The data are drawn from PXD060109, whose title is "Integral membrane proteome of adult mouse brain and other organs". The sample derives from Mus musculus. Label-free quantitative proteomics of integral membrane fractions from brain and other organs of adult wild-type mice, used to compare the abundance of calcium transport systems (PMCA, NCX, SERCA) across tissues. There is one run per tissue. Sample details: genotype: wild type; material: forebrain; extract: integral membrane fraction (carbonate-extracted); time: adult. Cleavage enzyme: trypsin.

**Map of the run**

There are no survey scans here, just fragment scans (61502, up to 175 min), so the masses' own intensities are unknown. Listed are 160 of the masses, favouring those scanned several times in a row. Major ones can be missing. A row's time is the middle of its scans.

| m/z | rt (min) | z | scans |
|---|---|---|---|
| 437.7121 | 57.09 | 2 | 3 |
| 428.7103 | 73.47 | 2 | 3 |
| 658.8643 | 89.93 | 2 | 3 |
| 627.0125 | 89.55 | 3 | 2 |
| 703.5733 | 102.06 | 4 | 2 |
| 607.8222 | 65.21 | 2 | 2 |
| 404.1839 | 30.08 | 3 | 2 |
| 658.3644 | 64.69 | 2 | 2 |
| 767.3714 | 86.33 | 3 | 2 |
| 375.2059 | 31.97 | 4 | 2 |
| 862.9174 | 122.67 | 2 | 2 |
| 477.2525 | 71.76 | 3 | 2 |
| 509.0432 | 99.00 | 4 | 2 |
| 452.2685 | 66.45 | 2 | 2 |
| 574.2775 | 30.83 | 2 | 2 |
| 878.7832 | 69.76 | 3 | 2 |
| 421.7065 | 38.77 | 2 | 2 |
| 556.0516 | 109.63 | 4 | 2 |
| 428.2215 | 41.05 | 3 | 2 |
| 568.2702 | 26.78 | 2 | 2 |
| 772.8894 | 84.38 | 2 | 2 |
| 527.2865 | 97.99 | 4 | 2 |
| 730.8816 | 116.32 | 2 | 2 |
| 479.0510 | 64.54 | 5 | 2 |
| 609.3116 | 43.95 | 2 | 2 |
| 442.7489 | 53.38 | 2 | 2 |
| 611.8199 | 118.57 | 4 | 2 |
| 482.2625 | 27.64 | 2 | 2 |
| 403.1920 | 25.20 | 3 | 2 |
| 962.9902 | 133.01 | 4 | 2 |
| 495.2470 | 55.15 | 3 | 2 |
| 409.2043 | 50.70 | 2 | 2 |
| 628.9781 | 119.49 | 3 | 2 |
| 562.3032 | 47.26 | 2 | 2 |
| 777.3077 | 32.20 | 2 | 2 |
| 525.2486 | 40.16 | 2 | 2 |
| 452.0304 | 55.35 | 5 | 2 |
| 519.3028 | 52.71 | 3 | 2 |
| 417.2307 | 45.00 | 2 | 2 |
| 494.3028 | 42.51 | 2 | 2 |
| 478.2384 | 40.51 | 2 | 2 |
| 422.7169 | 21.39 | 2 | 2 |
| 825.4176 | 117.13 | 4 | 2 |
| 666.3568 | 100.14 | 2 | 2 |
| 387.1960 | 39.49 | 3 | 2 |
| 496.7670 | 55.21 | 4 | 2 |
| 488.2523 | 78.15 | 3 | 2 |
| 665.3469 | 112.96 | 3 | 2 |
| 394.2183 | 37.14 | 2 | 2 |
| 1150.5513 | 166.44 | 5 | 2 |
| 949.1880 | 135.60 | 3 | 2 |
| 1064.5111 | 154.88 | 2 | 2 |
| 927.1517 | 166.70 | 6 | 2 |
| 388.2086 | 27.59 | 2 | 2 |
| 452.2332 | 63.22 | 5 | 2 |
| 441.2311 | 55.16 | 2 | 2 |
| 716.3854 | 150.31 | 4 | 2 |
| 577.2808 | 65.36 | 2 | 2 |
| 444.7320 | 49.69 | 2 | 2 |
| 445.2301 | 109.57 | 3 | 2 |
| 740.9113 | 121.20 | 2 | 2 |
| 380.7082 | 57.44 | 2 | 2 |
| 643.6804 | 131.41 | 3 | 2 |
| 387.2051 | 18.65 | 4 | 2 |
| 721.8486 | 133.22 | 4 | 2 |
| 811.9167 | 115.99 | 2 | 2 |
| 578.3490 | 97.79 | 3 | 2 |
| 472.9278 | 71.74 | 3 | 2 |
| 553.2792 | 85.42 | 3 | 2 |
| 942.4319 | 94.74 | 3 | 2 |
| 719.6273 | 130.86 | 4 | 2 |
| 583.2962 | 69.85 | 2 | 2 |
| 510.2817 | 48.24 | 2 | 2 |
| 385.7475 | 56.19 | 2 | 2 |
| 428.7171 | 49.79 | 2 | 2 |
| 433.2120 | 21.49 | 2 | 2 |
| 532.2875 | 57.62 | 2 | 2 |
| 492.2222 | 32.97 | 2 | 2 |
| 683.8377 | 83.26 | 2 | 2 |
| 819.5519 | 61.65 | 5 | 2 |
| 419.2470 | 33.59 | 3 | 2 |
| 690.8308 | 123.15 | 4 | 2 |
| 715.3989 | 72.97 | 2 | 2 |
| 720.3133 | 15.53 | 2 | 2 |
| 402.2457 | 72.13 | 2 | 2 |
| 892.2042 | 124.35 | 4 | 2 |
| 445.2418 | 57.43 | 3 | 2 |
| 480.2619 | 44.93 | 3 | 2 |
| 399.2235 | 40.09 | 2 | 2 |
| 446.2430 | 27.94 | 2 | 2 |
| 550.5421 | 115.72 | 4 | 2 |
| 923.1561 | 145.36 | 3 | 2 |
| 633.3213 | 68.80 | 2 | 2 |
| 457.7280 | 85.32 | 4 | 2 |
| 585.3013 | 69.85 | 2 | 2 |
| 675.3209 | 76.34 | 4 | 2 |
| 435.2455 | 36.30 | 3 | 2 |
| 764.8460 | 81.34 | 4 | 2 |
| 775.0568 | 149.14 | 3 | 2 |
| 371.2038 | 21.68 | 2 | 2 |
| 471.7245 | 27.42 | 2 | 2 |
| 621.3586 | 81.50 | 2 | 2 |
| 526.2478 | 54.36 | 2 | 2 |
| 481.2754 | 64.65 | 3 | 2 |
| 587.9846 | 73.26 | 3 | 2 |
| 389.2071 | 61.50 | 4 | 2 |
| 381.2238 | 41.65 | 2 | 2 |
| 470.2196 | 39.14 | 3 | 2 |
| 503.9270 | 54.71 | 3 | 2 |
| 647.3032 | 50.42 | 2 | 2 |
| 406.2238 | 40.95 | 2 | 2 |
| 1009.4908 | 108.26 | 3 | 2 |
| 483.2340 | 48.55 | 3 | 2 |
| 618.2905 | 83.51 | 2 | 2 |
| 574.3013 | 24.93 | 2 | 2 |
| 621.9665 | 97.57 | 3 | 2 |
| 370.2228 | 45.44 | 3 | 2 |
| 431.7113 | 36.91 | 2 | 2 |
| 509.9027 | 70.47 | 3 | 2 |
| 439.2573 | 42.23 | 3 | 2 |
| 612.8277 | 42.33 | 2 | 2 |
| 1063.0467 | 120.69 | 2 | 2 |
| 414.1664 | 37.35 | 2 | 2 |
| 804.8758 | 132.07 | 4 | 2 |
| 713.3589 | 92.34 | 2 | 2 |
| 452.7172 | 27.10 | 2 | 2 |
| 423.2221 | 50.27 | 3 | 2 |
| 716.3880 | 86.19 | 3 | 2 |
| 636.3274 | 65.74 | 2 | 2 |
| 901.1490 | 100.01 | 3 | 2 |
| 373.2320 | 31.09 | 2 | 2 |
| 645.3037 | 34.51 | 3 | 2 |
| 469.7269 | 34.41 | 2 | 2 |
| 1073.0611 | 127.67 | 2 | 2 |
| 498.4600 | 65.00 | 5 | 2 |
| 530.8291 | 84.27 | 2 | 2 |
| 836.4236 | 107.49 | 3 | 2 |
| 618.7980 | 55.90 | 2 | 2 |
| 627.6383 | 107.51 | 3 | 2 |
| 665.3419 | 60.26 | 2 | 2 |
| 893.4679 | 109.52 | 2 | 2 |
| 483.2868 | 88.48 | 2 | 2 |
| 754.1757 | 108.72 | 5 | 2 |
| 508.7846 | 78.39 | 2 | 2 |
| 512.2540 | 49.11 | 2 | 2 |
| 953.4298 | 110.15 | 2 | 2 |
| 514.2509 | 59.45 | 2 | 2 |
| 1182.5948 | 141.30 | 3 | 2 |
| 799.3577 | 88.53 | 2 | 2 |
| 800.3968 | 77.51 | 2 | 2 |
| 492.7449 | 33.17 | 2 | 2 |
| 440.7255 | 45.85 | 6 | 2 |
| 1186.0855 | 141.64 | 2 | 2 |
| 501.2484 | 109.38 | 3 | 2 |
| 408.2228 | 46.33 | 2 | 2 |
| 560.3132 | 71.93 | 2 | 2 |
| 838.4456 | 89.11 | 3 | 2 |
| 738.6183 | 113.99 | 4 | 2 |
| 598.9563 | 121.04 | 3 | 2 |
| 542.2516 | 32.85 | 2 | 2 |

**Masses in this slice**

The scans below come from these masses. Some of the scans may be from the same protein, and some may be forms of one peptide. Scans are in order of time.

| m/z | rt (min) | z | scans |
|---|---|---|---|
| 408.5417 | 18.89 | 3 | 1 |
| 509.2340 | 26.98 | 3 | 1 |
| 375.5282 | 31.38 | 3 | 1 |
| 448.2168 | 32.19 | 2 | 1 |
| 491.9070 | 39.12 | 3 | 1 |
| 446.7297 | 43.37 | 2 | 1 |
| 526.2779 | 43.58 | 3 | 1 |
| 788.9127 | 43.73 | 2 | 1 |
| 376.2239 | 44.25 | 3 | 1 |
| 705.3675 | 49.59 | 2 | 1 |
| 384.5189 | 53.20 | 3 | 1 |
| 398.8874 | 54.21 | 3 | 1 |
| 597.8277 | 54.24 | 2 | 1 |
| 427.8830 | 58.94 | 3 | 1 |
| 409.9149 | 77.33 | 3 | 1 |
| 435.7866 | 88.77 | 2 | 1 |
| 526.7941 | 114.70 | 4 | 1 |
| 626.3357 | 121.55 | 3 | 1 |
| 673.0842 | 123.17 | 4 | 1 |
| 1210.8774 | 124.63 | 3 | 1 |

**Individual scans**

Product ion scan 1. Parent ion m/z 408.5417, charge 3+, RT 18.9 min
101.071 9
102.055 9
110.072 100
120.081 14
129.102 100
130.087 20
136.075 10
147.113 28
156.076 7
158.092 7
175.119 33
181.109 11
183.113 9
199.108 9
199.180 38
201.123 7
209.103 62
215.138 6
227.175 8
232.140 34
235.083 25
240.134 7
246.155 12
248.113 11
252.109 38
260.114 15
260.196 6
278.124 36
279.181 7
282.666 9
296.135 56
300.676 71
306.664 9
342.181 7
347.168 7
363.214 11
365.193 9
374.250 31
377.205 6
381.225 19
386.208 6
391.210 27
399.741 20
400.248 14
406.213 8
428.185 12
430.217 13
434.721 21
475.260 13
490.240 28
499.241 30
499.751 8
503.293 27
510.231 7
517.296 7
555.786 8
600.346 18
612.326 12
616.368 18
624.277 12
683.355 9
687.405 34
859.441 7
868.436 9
Proposed sequence: NHISGDPEKAR (99%)
From: Rho GTPase-activating protein 32 (Arhgap32, Q811P8)
Matched peaks:
175.119 y1
246.155 y2
374.250 y3
503.293 y4
600.346 y5
300.676 y5(2+)
430.217 y8(2+)
252.109 b2
365.193 b3
624.277 b6
158.092 y1-17
235.083 b2-17
102.055 Imm-E
110.072 Imm-H
Likely also present: IIEGGAAHKDGR, 3+, precursor 408.55. Ions: b2 227.175, y2 232.140, y3 347.168, y4 475.260, y6 683.355, y9 868.436

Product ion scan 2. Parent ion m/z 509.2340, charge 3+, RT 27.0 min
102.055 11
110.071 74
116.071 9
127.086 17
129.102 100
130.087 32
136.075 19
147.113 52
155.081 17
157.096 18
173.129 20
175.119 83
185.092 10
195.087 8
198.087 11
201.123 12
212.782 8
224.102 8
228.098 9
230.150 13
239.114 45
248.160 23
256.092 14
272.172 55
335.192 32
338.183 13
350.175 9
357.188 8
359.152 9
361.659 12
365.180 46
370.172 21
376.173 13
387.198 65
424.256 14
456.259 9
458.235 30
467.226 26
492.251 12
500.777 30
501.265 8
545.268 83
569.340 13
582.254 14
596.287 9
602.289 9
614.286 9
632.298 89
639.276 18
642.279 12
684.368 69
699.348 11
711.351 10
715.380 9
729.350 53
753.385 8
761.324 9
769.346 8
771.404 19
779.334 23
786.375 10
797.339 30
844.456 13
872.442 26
Proposed sequence: HTVEN[Deamidated]GTGPSSAPDR (99%)
From: Sodium/potassium/calcium exchanger 3 (Slc24a3, Q99PD7)
Matched peaks:
175.119 y1
387.198 y3
458.235 y4
545.268 y5
632.298 y6
729.350 y7
365.180 y7(2+)
786.375 y8
239.114 b2
338.183 b3
467.226 b4
582.254 b5
639.276 b6
797.339 b8
370.172 y3-17
614.286 y6-18
711.351 y7-18
769.346 y8-17
361.659 b7-18(2+)
779.334 b8-18
127.086 int. GP-28
155.081 int. GP
157.096 int. PS-28
173.129 int. TV-28
185.092 int. PS
201.123 int. TV
102.055 Imm-E
110.071 Imm-H

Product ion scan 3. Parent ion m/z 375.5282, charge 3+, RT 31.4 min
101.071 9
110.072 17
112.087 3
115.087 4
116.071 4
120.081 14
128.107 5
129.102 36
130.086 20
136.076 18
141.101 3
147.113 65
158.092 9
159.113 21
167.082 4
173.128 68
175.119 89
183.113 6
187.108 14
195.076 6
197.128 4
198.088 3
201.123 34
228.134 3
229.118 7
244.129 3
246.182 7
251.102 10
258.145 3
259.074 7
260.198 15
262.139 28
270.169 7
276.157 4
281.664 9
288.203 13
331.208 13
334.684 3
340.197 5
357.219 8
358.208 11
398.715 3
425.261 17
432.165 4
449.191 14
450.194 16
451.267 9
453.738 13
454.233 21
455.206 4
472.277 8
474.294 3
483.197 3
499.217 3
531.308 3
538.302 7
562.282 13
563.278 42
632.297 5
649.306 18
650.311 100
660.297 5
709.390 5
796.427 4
Proposed sequence: KSDANASYLR (90%)
From: Ankyrin-3 (Ank3, G5E8K5)
Matched peaks:
175.119 y1
288.203 y2
451.267 y3
538.302 y4
158.092 y1-17
499.217 b5-17
112.087 Imm-R-17
136.076 Imm-Y

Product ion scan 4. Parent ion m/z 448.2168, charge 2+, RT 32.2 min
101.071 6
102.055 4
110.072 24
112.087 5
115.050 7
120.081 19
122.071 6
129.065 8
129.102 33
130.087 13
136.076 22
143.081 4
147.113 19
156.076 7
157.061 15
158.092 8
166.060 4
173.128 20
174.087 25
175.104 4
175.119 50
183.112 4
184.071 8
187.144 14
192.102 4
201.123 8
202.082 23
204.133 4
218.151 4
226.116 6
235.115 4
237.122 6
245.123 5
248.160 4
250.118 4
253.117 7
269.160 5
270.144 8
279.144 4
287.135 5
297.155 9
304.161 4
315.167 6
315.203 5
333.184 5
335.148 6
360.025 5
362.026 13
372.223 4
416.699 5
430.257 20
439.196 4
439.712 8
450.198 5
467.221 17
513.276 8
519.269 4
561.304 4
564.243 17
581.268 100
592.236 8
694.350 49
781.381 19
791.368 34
Proposed sequence: NSINYER (99%)
From: Bone morphogenetic protein receptor type-2 (Bmpr2, O35607)
Matched peaks:
175.119 y1
304.161 y2
467.221 y3
581.268 y4
694.350 y5
781.381 y6
202.082 b2
315.167 b3
158.092 y1-17
287.135 y2-17
450.198 y3-17
564.243 y4-17
184.071 b2-18
297.155 b3-18
174.087 a2
173.128 int. SI-28
183.112 int. SI-18
201.123 int. SI
102.055 Imm-E
112.087 Imm-R-17
136.076 Imm-Y

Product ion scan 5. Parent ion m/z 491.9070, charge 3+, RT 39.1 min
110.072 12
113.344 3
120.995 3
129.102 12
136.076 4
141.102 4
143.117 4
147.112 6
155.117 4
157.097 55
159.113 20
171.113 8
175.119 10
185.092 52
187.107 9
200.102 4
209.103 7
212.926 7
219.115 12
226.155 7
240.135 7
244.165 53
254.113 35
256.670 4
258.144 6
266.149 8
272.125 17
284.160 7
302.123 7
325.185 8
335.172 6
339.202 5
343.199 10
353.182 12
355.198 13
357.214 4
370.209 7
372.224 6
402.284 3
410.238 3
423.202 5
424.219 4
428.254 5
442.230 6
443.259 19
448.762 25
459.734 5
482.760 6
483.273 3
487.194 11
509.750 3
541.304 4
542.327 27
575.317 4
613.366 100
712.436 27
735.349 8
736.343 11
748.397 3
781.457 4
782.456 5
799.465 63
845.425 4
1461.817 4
Proposed sequence: unidentified
A peptide near this m/z would explain some peaks: SPSVAVAQPK, 2+, precursor 492.28. Ions: y1 147.112, b2 185.092, y2 244.165, b3 272.125, y3 372.224, b5 442.230, y4 443.259, y5 542.327, y6 613.366, y7 712.436, y8 799.465

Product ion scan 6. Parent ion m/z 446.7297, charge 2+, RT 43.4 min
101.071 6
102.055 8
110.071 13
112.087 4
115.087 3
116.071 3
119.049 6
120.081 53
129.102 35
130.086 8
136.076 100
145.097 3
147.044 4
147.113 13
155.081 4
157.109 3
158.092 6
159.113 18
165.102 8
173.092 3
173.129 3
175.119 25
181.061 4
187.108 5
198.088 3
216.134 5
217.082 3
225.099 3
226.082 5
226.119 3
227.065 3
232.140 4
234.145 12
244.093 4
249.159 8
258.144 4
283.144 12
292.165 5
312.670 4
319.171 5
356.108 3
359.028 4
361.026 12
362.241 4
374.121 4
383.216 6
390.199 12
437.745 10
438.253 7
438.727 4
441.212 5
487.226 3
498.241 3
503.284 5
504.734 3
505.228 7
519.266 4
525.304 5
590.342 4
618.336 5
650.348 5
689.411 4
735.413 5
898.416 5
Proposed sequence: QNFINEK (95%)
From: Bone morphogenetic protein receptor type-2 (Bmpr2, O35607)
Matched peaks:
147.113 y1
390.199 y3
503.284 y4
650.348 y5
129.102 y1-18
130.086 y1-17
258.144 y2-18
225.099 b2-18
226.082 b2-17
101.071 a1
102.055 Imm-E
120.081 Imm-F

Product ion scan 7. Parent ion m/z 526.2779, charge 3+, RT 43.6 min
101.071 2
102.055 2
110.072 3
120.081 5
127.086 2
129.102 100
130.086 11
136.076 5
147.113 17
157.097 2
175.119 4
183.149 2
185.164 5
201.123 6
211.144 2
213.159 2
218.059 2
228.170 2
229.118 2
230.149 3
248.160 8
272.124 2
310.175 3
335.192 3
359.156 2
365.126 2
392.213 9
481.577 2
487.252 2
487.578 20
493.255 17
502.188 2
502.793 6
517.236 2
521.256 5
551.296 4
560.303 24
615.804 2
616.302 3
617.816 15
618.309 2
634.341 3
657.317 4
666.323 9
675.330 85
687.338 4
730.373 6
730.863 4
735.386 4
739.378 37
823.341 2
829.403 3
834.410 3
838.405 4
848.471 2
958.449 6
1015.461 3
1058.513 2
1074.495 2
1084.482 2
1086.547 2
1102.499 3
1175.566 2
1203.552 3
Proposed sequence: VKDDDRITLEGSTK (99%)
From: Sodium channel regulatory subunit beta-4 (Scn4b, Q7M729)
Matched peaks:
147.113 y1
248.160 y2
335.192 y3
392.213 y4
521.256 y5
634.341 y6
735.386 y7
848.471 y8
502.793 y9(2+)
560.303 y10(2+)
617.816 y11(2+)
675.330 y12(2+)
739.378 y13(2+)
493.255 y13(3+)
228.170 b2
129.102 y1-18
130.086 y1-17
230.149 y2-18
551.296 y10-18(2+)
666.323 y12-18(2+)
730.373 y13-18(2+)
730.863 y13-17(2+)
211.144 b2-17
359.156 int. KDD
502.188 int. DDDR
102.055 Imm-E

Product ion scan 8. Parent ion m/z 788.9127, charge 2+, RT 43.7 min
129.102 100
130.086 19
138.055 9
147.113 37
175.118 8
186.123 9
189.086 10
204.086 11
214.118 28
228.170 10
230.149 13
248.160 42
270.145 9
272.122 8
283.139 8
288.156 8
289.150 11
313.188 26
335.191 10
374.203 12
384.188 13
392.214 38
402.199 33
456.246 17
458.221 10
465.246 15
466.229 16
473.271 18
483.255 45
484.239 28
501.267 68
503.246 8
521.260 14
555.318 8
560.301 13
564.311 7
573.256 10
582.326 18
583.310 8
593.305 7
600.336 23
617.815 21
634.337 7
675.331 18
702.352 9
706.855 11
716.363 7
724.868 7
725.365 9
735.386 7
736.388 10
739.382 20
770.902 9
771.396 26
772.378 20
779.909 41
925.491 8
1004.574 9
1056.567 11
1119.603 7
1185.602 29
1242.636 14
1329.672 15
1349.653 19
Same neutral mass as scan 7, in a different charge state and at about the same time. Shared peaks include that scan's y4, y5, y6, y7, y10(2+), y11(2+), y12(2+) and y13(2+).
Proposed sequence: VKDDDRITLEGSTK (99%)
From: Sodium channel regulatory subunit beta-4 (Scn4b, Q7M729)
Matched peaks:
147.113 y1
248.160 y2
335.191 y3
392.214 y4
521.260 y5
634.337 y6
735.386 y7
1004.574 y9
1119.603 y10
560.301 y10(2+)
617.815 y11(2+)
1349.653 y12
675.331 y12(2+)
739.382 y13(2+)
228.170 b2
458.221 b4
573.256 b5
1056.567 b9
1185.602 b10
593.305 b10(2+)
1242.636 b11
1329.672 b12
129.102 y1-18
130.086 y1-17
230.149 y2-18
374.203 y4-18
503.246 y5-18
925.491 b8-18
706.855 b13-18(2+)
779.909 prec-18(2+)
189.086 int. ST

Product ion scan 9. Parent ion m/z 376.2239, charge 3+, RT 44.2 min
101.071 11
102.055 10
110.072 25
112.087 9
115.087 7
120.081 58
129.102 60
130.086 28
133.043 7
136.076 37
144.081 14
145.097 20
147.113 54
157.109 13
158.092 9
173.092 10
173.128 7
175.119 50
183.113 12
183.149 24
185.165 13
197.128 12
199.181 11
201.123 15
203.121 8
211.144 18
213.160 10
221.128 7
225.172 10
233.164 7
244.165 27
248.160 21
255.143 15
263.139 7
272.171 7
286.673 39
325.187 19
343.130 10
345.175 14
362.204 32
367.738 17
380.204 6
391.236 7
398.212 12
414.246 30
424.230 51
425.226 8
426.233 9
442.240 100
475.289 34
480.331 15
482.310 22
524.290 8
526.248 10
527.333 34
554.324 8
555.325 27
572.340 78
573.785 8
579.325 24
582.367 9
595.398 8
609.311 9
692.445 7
Proposed sequence: RPTSLPLNTK (99%)
From: Bone morphogenetic protein receptor type-2 (Bmpr2, O35607)
Matched peaks:
147.113 y1
248.160 y2
362.204 y3
475.289 y4
572.340 y5
286.673 y5(2+)
442.240 b4
555.325 b5
129.102 y1-18
130.086 y1-17
345.175 y3-17
173.092 y3-17(2+)
554.324 y5-18
424.230 b4-18
414.246 a4
527.333 a5
325.187 int. PLN
426.233 int. PLNT
112.087 Imm-R-17

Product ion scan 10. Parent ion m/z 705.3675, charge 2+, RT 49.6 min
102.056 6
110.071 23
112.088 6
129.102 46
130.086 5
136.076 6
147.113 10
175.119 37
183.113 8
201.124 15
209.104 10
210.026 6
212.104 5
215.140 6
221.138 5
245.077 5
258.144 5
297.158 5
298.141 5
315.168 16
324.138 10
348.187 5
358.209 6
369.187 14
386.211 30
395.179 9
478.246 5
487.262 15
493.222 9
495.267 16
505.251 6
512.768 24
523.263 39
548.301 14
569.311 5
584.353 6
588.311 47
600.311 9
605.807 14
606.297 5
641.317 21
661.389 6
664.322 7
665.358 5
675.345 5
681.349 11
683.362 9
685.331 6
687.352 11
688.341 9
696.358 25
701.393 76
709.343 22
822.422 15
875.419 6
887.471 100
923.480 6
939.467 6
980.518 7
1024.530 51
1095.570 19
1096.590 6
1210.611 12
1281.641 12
Proposed sequence: KADAHWITTPNR (99%)
From: Gamma-aminobutyric acid receptor subunit gamma-2 (Gabrg2, P22723)
Matched peaks:
175.119 y1
386.211 y3
487.262 y4
588.311 y5
701.393 y6
887.471 y7
1095.570 y9
1210.611 y10
605.807 y10(2+)
1281.641 y11
641.317 y11(2+)
315.168 b3
523.263 b5
709.343 b6
822.422 b7
923.480 b8
1024.530 b9
512.768 b9(2+)
369.187 y3-17
183.113 b2-17
297.158 b3-18
298.141 b3-17
505.251 b5-18
495.267 a5
681.349 a6
696.358 prec-18(2+)
209.104 int. AH
212.104 int. PN
215.140 int. IT
110.071 Imm-H
112.088 Imm-R-17

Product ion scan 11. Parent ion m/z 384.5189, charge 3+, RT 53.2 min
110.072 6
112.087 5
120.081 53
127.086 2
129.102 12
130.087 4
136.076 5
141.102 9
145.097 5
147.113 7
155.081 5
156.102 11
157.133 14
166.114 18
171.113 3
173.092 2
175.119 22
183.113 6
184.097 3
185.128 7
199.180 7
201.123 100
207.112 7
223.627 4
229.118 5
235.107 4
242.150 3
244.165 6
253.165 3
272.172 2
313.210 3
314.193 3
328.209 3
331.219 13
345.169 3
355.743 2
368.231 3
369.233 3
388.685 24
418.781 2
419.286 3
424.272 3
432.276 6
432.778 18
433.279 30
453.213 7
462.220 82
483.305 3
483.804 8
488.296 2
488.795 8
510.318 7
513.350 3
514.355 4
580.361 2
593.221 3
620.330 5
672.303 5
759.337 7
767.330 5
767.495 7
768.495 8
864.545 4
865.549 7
Proposed sequence: DIFSNEDRR (99%)
From: Sodium/potassium/calcium exchanger 3 (Slc24a3, Q99PD7)
Matched peaks:
175.119 y1
331.219 y2
166.114 y2(2+)
223.627 y3(2+)
345.169 y5(2+)
388.685 y6(2+)
462.220 y7(2+)
229.118 b2
313.210 y2-18
314.193 y2-17
672.303 y5-17
759.337 y6-17
453.213 y7-18(2+)
201.123 a2
207.112 int. FS-28
235.107 int. FS
112.087 Imm-R-17
120.081 Imm-F

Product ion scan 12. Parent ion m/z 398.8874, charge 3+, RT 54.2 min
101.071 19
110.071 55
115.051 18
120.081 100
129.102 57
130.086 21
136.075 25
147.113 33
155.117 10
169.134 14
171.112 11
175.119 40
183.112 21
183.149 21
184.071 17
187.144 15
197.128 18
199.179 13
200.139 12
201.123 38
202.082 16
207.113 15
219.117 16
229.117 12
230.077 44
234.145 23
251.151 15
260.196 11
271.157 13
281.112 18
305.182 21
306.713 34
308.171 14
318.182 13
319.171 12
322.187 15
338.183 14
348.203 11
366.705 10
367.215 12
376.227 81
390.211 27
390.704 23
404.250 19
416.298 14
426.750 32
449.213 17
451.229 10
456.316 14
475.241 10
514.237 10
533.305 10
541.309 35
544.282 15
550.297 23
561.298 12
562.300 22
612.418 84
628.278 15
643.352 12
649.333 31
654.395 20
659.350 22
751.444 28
Proposed sequence: NDITPLHVASK (99%)
From: Ankyrin-3 (Ank3, G5E8K5)
Matched peaks:
147.113 y1
234.145 y2
305.182 y3
404.250 y4
541.309 y5
271.157 y5(2+)
654.395 y6
751.444 y7
376.227 y7(2+)
426.750 y8(2+)
230.077 b2
129.102 y1-18
130.086 y1-17
202.082 a2
308.171 int. HVA
348.203 int. PLH
110.071 Imm-H

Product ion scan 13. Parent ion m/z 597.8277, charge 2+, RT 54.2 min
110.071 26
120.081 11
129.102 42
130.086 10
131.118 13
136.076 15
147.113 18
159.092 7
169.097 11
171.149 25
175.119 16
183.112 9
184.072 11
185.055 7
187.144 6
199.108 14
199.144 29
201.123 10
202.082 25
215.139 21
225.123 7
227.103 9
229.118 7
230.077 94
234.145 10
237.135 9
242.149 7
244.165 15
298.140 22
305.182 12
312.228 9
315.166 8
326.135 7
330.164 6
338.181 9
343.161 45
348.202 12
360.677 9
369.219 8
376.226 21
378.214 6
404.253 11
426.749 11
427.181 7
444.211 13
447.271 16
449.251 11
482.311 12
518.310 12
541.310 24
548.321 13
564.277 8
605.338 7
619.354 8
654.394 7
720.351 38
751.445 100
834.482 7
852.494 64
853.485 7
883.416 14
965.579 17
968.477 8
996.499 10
Same neutral mass as scan 12, at another charge and at about the same time. Recurring here: that scan's y2, y3, y4, y5, y6, y7, y7(2+) and y8(2+).
Proposed sequence: NDITPLHVASK (99%)
From: Ankyrin-3 (Ank3, G5E8K5)
Matched peaks:
147.113 y1
234.145 y2
305.182 y3
404.253 y4
541.310 y5
654.394 y6
751.445 y7
376.226 y7(2+)
852.494 y8
426.749 y8(2+)
965.579 y9
230.077 b2
343.161 b3
444.211 b4
129.102 y1-18
130.086 y1-17
834.482 y8-18
326.135 b3-17
427.181 b4-17
202.082 a2
315.166 a3
187.144 int. IT-28
199.108 int. TP
201.123 int. DI-28
215.139 int. IT
229.118 int. DI
237.135 int. HV
330.164 int. DIT
348.202 int. PLH
447.271 int. PLHV
449.251 int. TPLH
518.310 int. PLHVA
605.338 int. PLHVAS
110.071 Imm-H

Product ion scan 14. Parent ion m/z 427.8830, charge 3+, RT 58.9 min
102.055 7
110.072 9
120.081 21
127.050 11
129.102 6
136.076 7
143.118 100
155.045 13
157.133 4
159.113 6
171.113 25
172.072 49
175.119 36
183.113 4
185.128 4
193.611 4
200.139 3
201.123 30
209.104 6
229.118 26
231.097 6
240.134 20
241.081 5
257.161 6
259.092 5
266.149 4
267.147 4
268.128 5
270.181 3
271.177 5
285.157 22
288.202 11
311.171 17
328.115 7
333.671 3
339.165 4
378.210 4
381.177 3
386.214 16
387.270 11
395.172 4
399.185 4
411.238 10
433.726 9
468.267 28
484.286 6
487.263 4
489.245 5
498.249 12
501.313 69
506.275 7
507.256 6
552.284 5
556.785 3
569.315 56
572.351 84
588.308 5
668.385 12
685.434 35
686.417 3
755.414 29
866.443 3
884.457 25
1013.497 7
Relative to scan 10, the neutral mass is about 128.09 Da lighter. Shared peaks include scan 10's y1, y3, y4 and y5. Shifted by that mass: that scan's b5 to 395.172 (b4 here).
Proposed sequence: ADAHWITTPNR (90%)
From: Gamma-aminobutyric acid receptor subunit gamma-2 (Gabrg2, P22723)
Matched peaks:
175.119 y1
386.214 y3
193.611 y3(2+)
487.263 y4
588.308 y5
395.172 b4
110.072 Imm-H
Likely also present: GIVEESVTGVHR, 3+, precursor 428.23. Ions: b2 171.113, b3 270.181, y4 468.267, y5 569.315, y6 668.385, y7 755.414, y8 884.457, y9 1013.497

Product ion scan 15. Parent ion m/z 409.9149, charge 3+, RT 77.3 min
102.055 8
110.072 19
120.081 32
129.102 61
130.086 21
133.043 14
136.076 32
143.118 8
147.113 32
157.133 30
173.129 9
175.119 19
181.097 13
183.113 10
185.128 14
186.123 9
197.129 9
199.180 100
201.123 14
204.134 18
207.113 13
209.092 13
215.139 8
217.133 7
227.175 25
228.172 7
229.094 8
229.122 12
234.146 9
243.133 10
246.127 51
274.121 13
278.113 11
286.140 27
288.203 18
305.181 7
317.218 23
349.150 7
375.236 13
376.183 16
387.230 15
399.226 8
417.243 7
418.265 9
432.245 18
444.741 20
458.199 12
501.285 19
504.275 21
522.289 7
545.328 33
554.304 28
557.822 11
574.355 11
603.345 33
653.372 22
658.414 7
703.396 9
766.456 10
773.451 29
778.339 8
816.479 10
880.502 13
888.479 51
Proposed sequence: ILIDGIVKNDK (99%)
From: Sodium channel regulatory subunit beta-4 (Scn4b, Q7M729)
Matched peaks:
147.113 y1
376.183 y3
504.275 y4
603.345 y5
773.451 y7
387.230 y7(2+)
888.479 y8
444.741 y8(2+)
501.285 y9(2+)
557.822 y10(2+)
227.175 b2
129.102 y1-18
130.086 y1-17
418.265 b8-17(2+)
199.180 a2
286.140 int. IDG
399.226 int. LIDG

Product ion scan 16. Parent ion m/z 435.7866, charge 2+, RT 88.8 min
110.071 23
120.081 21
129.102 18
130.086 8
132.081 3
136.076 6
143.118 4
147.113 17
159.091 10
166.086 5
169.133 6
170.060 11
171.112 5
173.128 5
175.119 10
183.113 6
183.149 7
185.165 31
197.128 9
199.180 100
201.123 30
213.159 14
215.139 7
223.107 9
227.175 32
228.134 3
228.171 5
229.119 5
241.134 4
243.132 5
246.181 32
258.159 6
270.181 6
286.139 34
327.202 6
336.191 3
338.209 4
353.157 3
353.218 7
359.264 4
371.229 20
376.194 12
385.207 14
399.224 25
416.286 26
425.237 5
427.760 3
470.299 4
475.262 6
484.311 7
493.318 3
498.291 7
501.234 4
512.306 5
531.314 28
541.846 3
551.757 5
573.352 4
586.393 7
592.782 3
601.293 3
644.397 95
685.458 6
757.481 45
Against scan 15, the neutral mass is about 357.16 Da lighter. The peaks in common include scan 15's b2 and y1. Moved by the same mass: scan 15's y5 to 246.181 (y2 here), y7 to 416.286 (y4 here), y8 to 531.314 (y5 here).
Proposed sequence: ILIDGIVK (99%)
From: Sodium channel regulatory subunit beta-4 (Scn4b, Q7M729)
Matched peaks:
147.113 y1
246.181 y2
359.264 y3
416.286 y4
531.314 y5
644.397 y6
757.481 y7
227.175 b2
512.306 b5
129.102 y1-18
130.086 y1-17
228.171 y2-18
199.180 a2
484.311 a5
143.118 int. GI-28
171.112 int. GI
185.165 int. IV-28
201.123 int. ID-28
213.159 int. IV
229.119 int. ID
270.181 int. GIV
286.139 int. IDG
385.207 int. DGIV
399.224 int. LIDG

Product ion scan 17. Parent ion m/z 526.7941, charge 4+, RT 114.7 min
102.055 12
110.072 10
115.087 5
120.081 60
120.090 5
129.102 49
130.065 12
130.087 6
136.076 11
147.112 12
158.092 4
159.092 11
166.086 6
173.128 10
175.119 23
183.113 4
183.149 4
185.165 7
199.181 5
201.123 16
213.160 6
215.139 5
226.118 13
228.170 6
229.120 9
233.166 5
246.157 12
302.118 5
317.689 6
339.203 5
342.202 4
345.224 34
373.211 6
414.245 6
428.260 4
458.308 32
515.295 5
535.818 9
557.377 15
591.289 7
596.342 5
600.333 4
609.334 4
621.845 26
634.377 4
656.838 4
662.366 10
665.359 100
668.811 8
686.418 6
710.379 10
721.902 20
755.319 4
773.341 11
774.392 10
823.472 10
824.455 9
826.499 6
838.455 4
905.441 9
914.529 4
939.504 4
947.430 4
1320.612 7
Proposed sequence: VKWTFLSGDREVEVLVAR (99%)
From: Brevican core protein (Bcan, Q61361)
Matched peaks:
175.119 y1
246.157 y2
345.224 y3
458.308 y4
557.377 y5
686.418 y6
914.529 y8
535.818 y9(2+)
621.845 y11(2+)
665.359 y12(2+)
721.902 y13(2+)
228.170 b2
414.245 b3
515.295 b4
662.366 b5
774.392 b13(2+)
158.092 y1-17
656.838 y12-17(2+)
173.128 int. LS-28
183.113 int. LS-18
185.165 int. VL-28
201.123 int. LS
213.160 int. VL
229.120 int. EV
342.202 int. EVL
102.055 Imm-E
120.081 Imm-F
159.092 Imm-W

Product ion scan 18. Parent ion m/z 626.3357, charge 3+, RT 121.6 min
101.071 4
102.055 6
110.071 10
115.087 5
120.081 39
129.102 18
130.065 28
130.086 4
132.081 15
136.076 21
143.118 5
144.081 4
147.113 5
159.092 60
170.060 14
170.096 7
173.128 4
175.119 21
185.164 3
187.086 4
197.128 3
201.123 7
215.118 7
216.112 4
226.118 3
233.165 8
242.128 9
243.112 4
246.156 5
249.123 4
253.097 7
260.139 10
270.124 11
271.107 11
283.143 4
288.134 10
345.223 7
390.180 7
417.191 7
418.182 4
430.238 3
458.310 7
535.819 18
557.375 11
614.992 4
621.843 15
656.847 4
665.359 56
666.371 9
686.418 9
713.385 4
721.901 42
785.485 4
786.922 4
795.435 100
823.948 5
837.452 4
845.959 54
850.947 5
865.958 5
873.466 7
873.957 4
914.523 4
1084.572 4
Relative to scan 17, this peptide measures about 227.16 Da lighter. The peaks in common include that scan's y4, y5, y6, y8, y9(2+), y11(2+), y12(2+) and y13(2+). Shifted by that mass: scan 17's b4 to 288.134 (b2 here).
Proposed sequence: WTFLSGDREVEVLVAR (99%)
From: Brevican core protein (Bcan, Q61361)
Matched peaks:
175.119 y1
246.156 y2
345.223 y3
458.310 y4
557.375 y5
686.418 y6
785.485 y7
914.523 y8
535.819 y9(2+)
621.843 y11(2+)
665.359 y12(2+)
721.901 y13(2+)
795.435 y14(2+)
845.959 y15(2+)
288.134 b2
656.847 y12-17(2+)
713.385 y13-17(2+)
786.922 y14-17(2+)
837.452 y15-17(2+)
270.124 b2-18
417.191 b3-18
260.139 a2
173.128 int. LS-28
201.123 int. LS
249.123 int. TF
102.055 Imm-E
120.081 Imm-F
159.092 Imm-W

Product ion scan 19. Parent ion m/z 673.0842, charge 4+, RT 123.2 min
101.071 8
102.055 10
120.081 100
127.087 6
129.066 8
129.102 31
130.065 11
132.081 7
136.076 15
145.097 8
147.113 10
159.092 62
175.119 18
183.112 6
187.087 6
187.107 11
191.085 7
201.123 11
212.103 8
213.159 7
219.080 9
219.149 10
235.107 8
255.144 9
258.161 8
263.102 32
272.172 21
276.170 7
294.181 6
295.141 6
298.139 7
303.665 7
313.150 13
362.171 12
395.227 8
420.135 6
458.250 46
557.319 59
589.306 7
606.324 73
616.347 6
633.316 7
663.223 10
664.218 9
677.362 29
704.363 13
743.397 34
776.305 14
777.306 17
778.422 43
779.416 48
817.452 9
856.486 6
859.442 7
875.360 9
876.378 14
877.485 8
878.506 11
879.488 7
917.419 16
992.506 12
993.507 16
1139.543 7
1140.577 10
Proposed sequence: FKDLEALEEEKEQEDLWVWPR (99%)
From: Brevican core protein (Bcan, Q61361)
Matched peaks:
175.119 y1
272.172 y2
458.250 y3
557.319 y4
743.397 y5
856.486 y6
276.170 b2
633.316 b5
704.363 b6
817.452 b7
917.419 b15(2+)
255.144 y2-17
258.161 b2-18
101.071 Imm-Q
102.055 Imm-E
120.081 Imm-F
159.092 Imm-W
Likely also present: GADC[Carbamidomethyl]C[Carbamidomethyl]VLVFDVTAPNTFK, 3+, precursor 671.99. Ions: b2 129.066, y1 147.113, y2 294.181, y3 395.227, y5 606.324, b6 663.223, y6 677.362, b7 776.305, y9 992.506

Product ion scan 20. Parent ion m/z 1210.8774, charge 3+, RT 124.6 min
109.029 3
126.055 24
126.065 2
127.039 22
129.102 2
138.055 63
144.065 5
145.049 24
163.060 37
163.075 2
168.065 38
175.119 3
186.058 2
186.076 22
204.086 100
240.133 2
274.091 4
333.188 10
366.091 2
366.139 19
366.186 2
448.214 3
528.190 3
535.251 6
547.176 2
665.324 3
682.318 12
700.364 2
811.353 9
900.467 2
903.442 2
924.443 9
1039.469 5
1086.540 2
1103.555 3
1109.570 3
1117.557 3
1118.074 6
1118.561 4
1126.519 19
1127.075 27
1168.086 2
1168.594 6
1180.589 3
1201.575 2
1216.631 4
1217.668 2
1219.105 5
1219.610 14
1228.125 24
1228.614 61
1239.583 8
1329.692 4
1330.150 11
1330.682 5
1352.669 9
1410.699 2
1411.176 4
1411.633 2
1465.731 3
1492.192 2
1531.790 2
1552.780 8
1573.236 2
Proposed sequence: EKTNN[Glycan:HexNAc2Hex6]ISILLSDLEFSDTGR (90%)
From: Sodium channel regulatory subunit beta-4 (Scn4b, Q7M729)
Matched peaks:
175.119 y1
333.188 y3
448.214 y4
535.251 y5
682.318 y6
811.353 y7
924.443 y8
1039.469 y9
1239.583 y11
1352.669 y12
1465.731 y13
1552.780 y14
700.364 b6
900.467 b8
240.133 b2-18
138.055 oxonium HexNAc fragment
144.065 oxonium HexNAc fragment
168.065 oxonium HexNAc-2H2O
186.076 oxonium HexNAc-H2O
204.086 oxonium HexNAc
366.139 oxonium HexHexNAc
528.190 oxonium Hex2HexNAc
1228.125 Y1(2+)
1410.699 Y3(2+)

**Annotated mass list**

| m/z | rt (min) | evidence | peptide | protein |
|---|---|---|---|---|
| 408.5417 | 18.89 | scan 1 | NHISGDPEKAR | Arhgap32 |
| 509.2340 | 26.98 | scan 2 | HTVEN[Deamidated]GTGPSSAPDR | Slc24a3 |
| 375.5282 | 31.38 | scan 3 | KSDANASYLR | Ank3 |
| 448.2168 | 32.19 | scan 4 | NSINYER | Bmpr2 |
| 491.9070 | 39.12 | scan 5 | no label | - |
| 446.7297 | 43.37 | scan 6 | QNFINEK | Bmpr2 |
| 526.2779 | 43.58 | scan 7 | VKDDDRITLEGSTK | Scn4b |
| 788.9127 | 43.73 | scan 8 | VKDDDRITLEGSTK | Scn4b |
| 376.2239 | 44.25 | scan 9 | RPTSLPLNTK | Bmpr2 |
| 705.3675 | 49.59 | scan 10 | KADAHWITTPNR | Gabrg2 |
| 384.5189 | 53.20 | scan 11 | DIFSNEDRR | Slc24a3 |
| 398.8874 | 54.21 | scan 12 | NDITPLHVASK | Ank3 |
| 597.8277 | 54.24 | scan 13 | NDITPLHVASK | Ank3 |
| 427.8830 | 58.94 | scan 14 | ADAHWITTPNR | Gabrg2 |
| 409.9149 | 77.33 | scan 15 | ILIDGIVKNDK | Scn4b |
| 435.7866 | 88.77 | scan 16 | ILIDGIVK | Scn4b |
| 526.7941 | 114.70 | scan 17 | VKWTFLSGDREVEVLVAR | Bcan |
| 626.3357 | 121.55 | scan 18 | WTFLSGDREVEVLVAR | Bcan |
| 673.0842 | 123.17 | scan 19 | FKDLEALEEEKEQEDLWVWPR | Bcan |
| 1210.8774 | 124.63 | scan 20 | EKTNN[Glycan:HexNAc2Hex6]ISILLSDLEFSDTGR | Scn4b |

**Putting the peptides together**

- Scans 2 and 11: 2 peptides of Sodium/potassium/calcium exchanger 3 (Slc24a3, Q99PD7). These scans cover residues 97-105 and 378-392 of its 645 residues.
- Scans 3, 12 and 13: 2 peptides of Ankyrin-3 (Ank3, G5E8K5). These scans cover residues 21-30 and 250-260 of its 1961 residues.
- Scans 4, 6 and 9: 3 peptides of Bone morphogenetic protein receptor type-2 (Bmpr2, O35607). These scans cover residues 238-244, 585-591 and 754-763 of its 1038 residues.
- Scans 7, 8, 15, 16 and 20: 4 peptides of Sodium channel regulatory subunit beta-4 (Scn4b, Q7M729). These scans cover residues 78-88 and 95-128 of its 228 residues.
- Scans 10 and 14: 2 peptides of Gamma-aminobutyric acid receptor subunit gamma-2 (Gabrg2, P22723). These scans cover residues 156-167 of its 474 residues.
- Scans 17, 18 and 19: 3 peptides of Brevican core protein (Bcan, Q61361). These scans cover residues 76-93 and 454-474 of its 883 residues.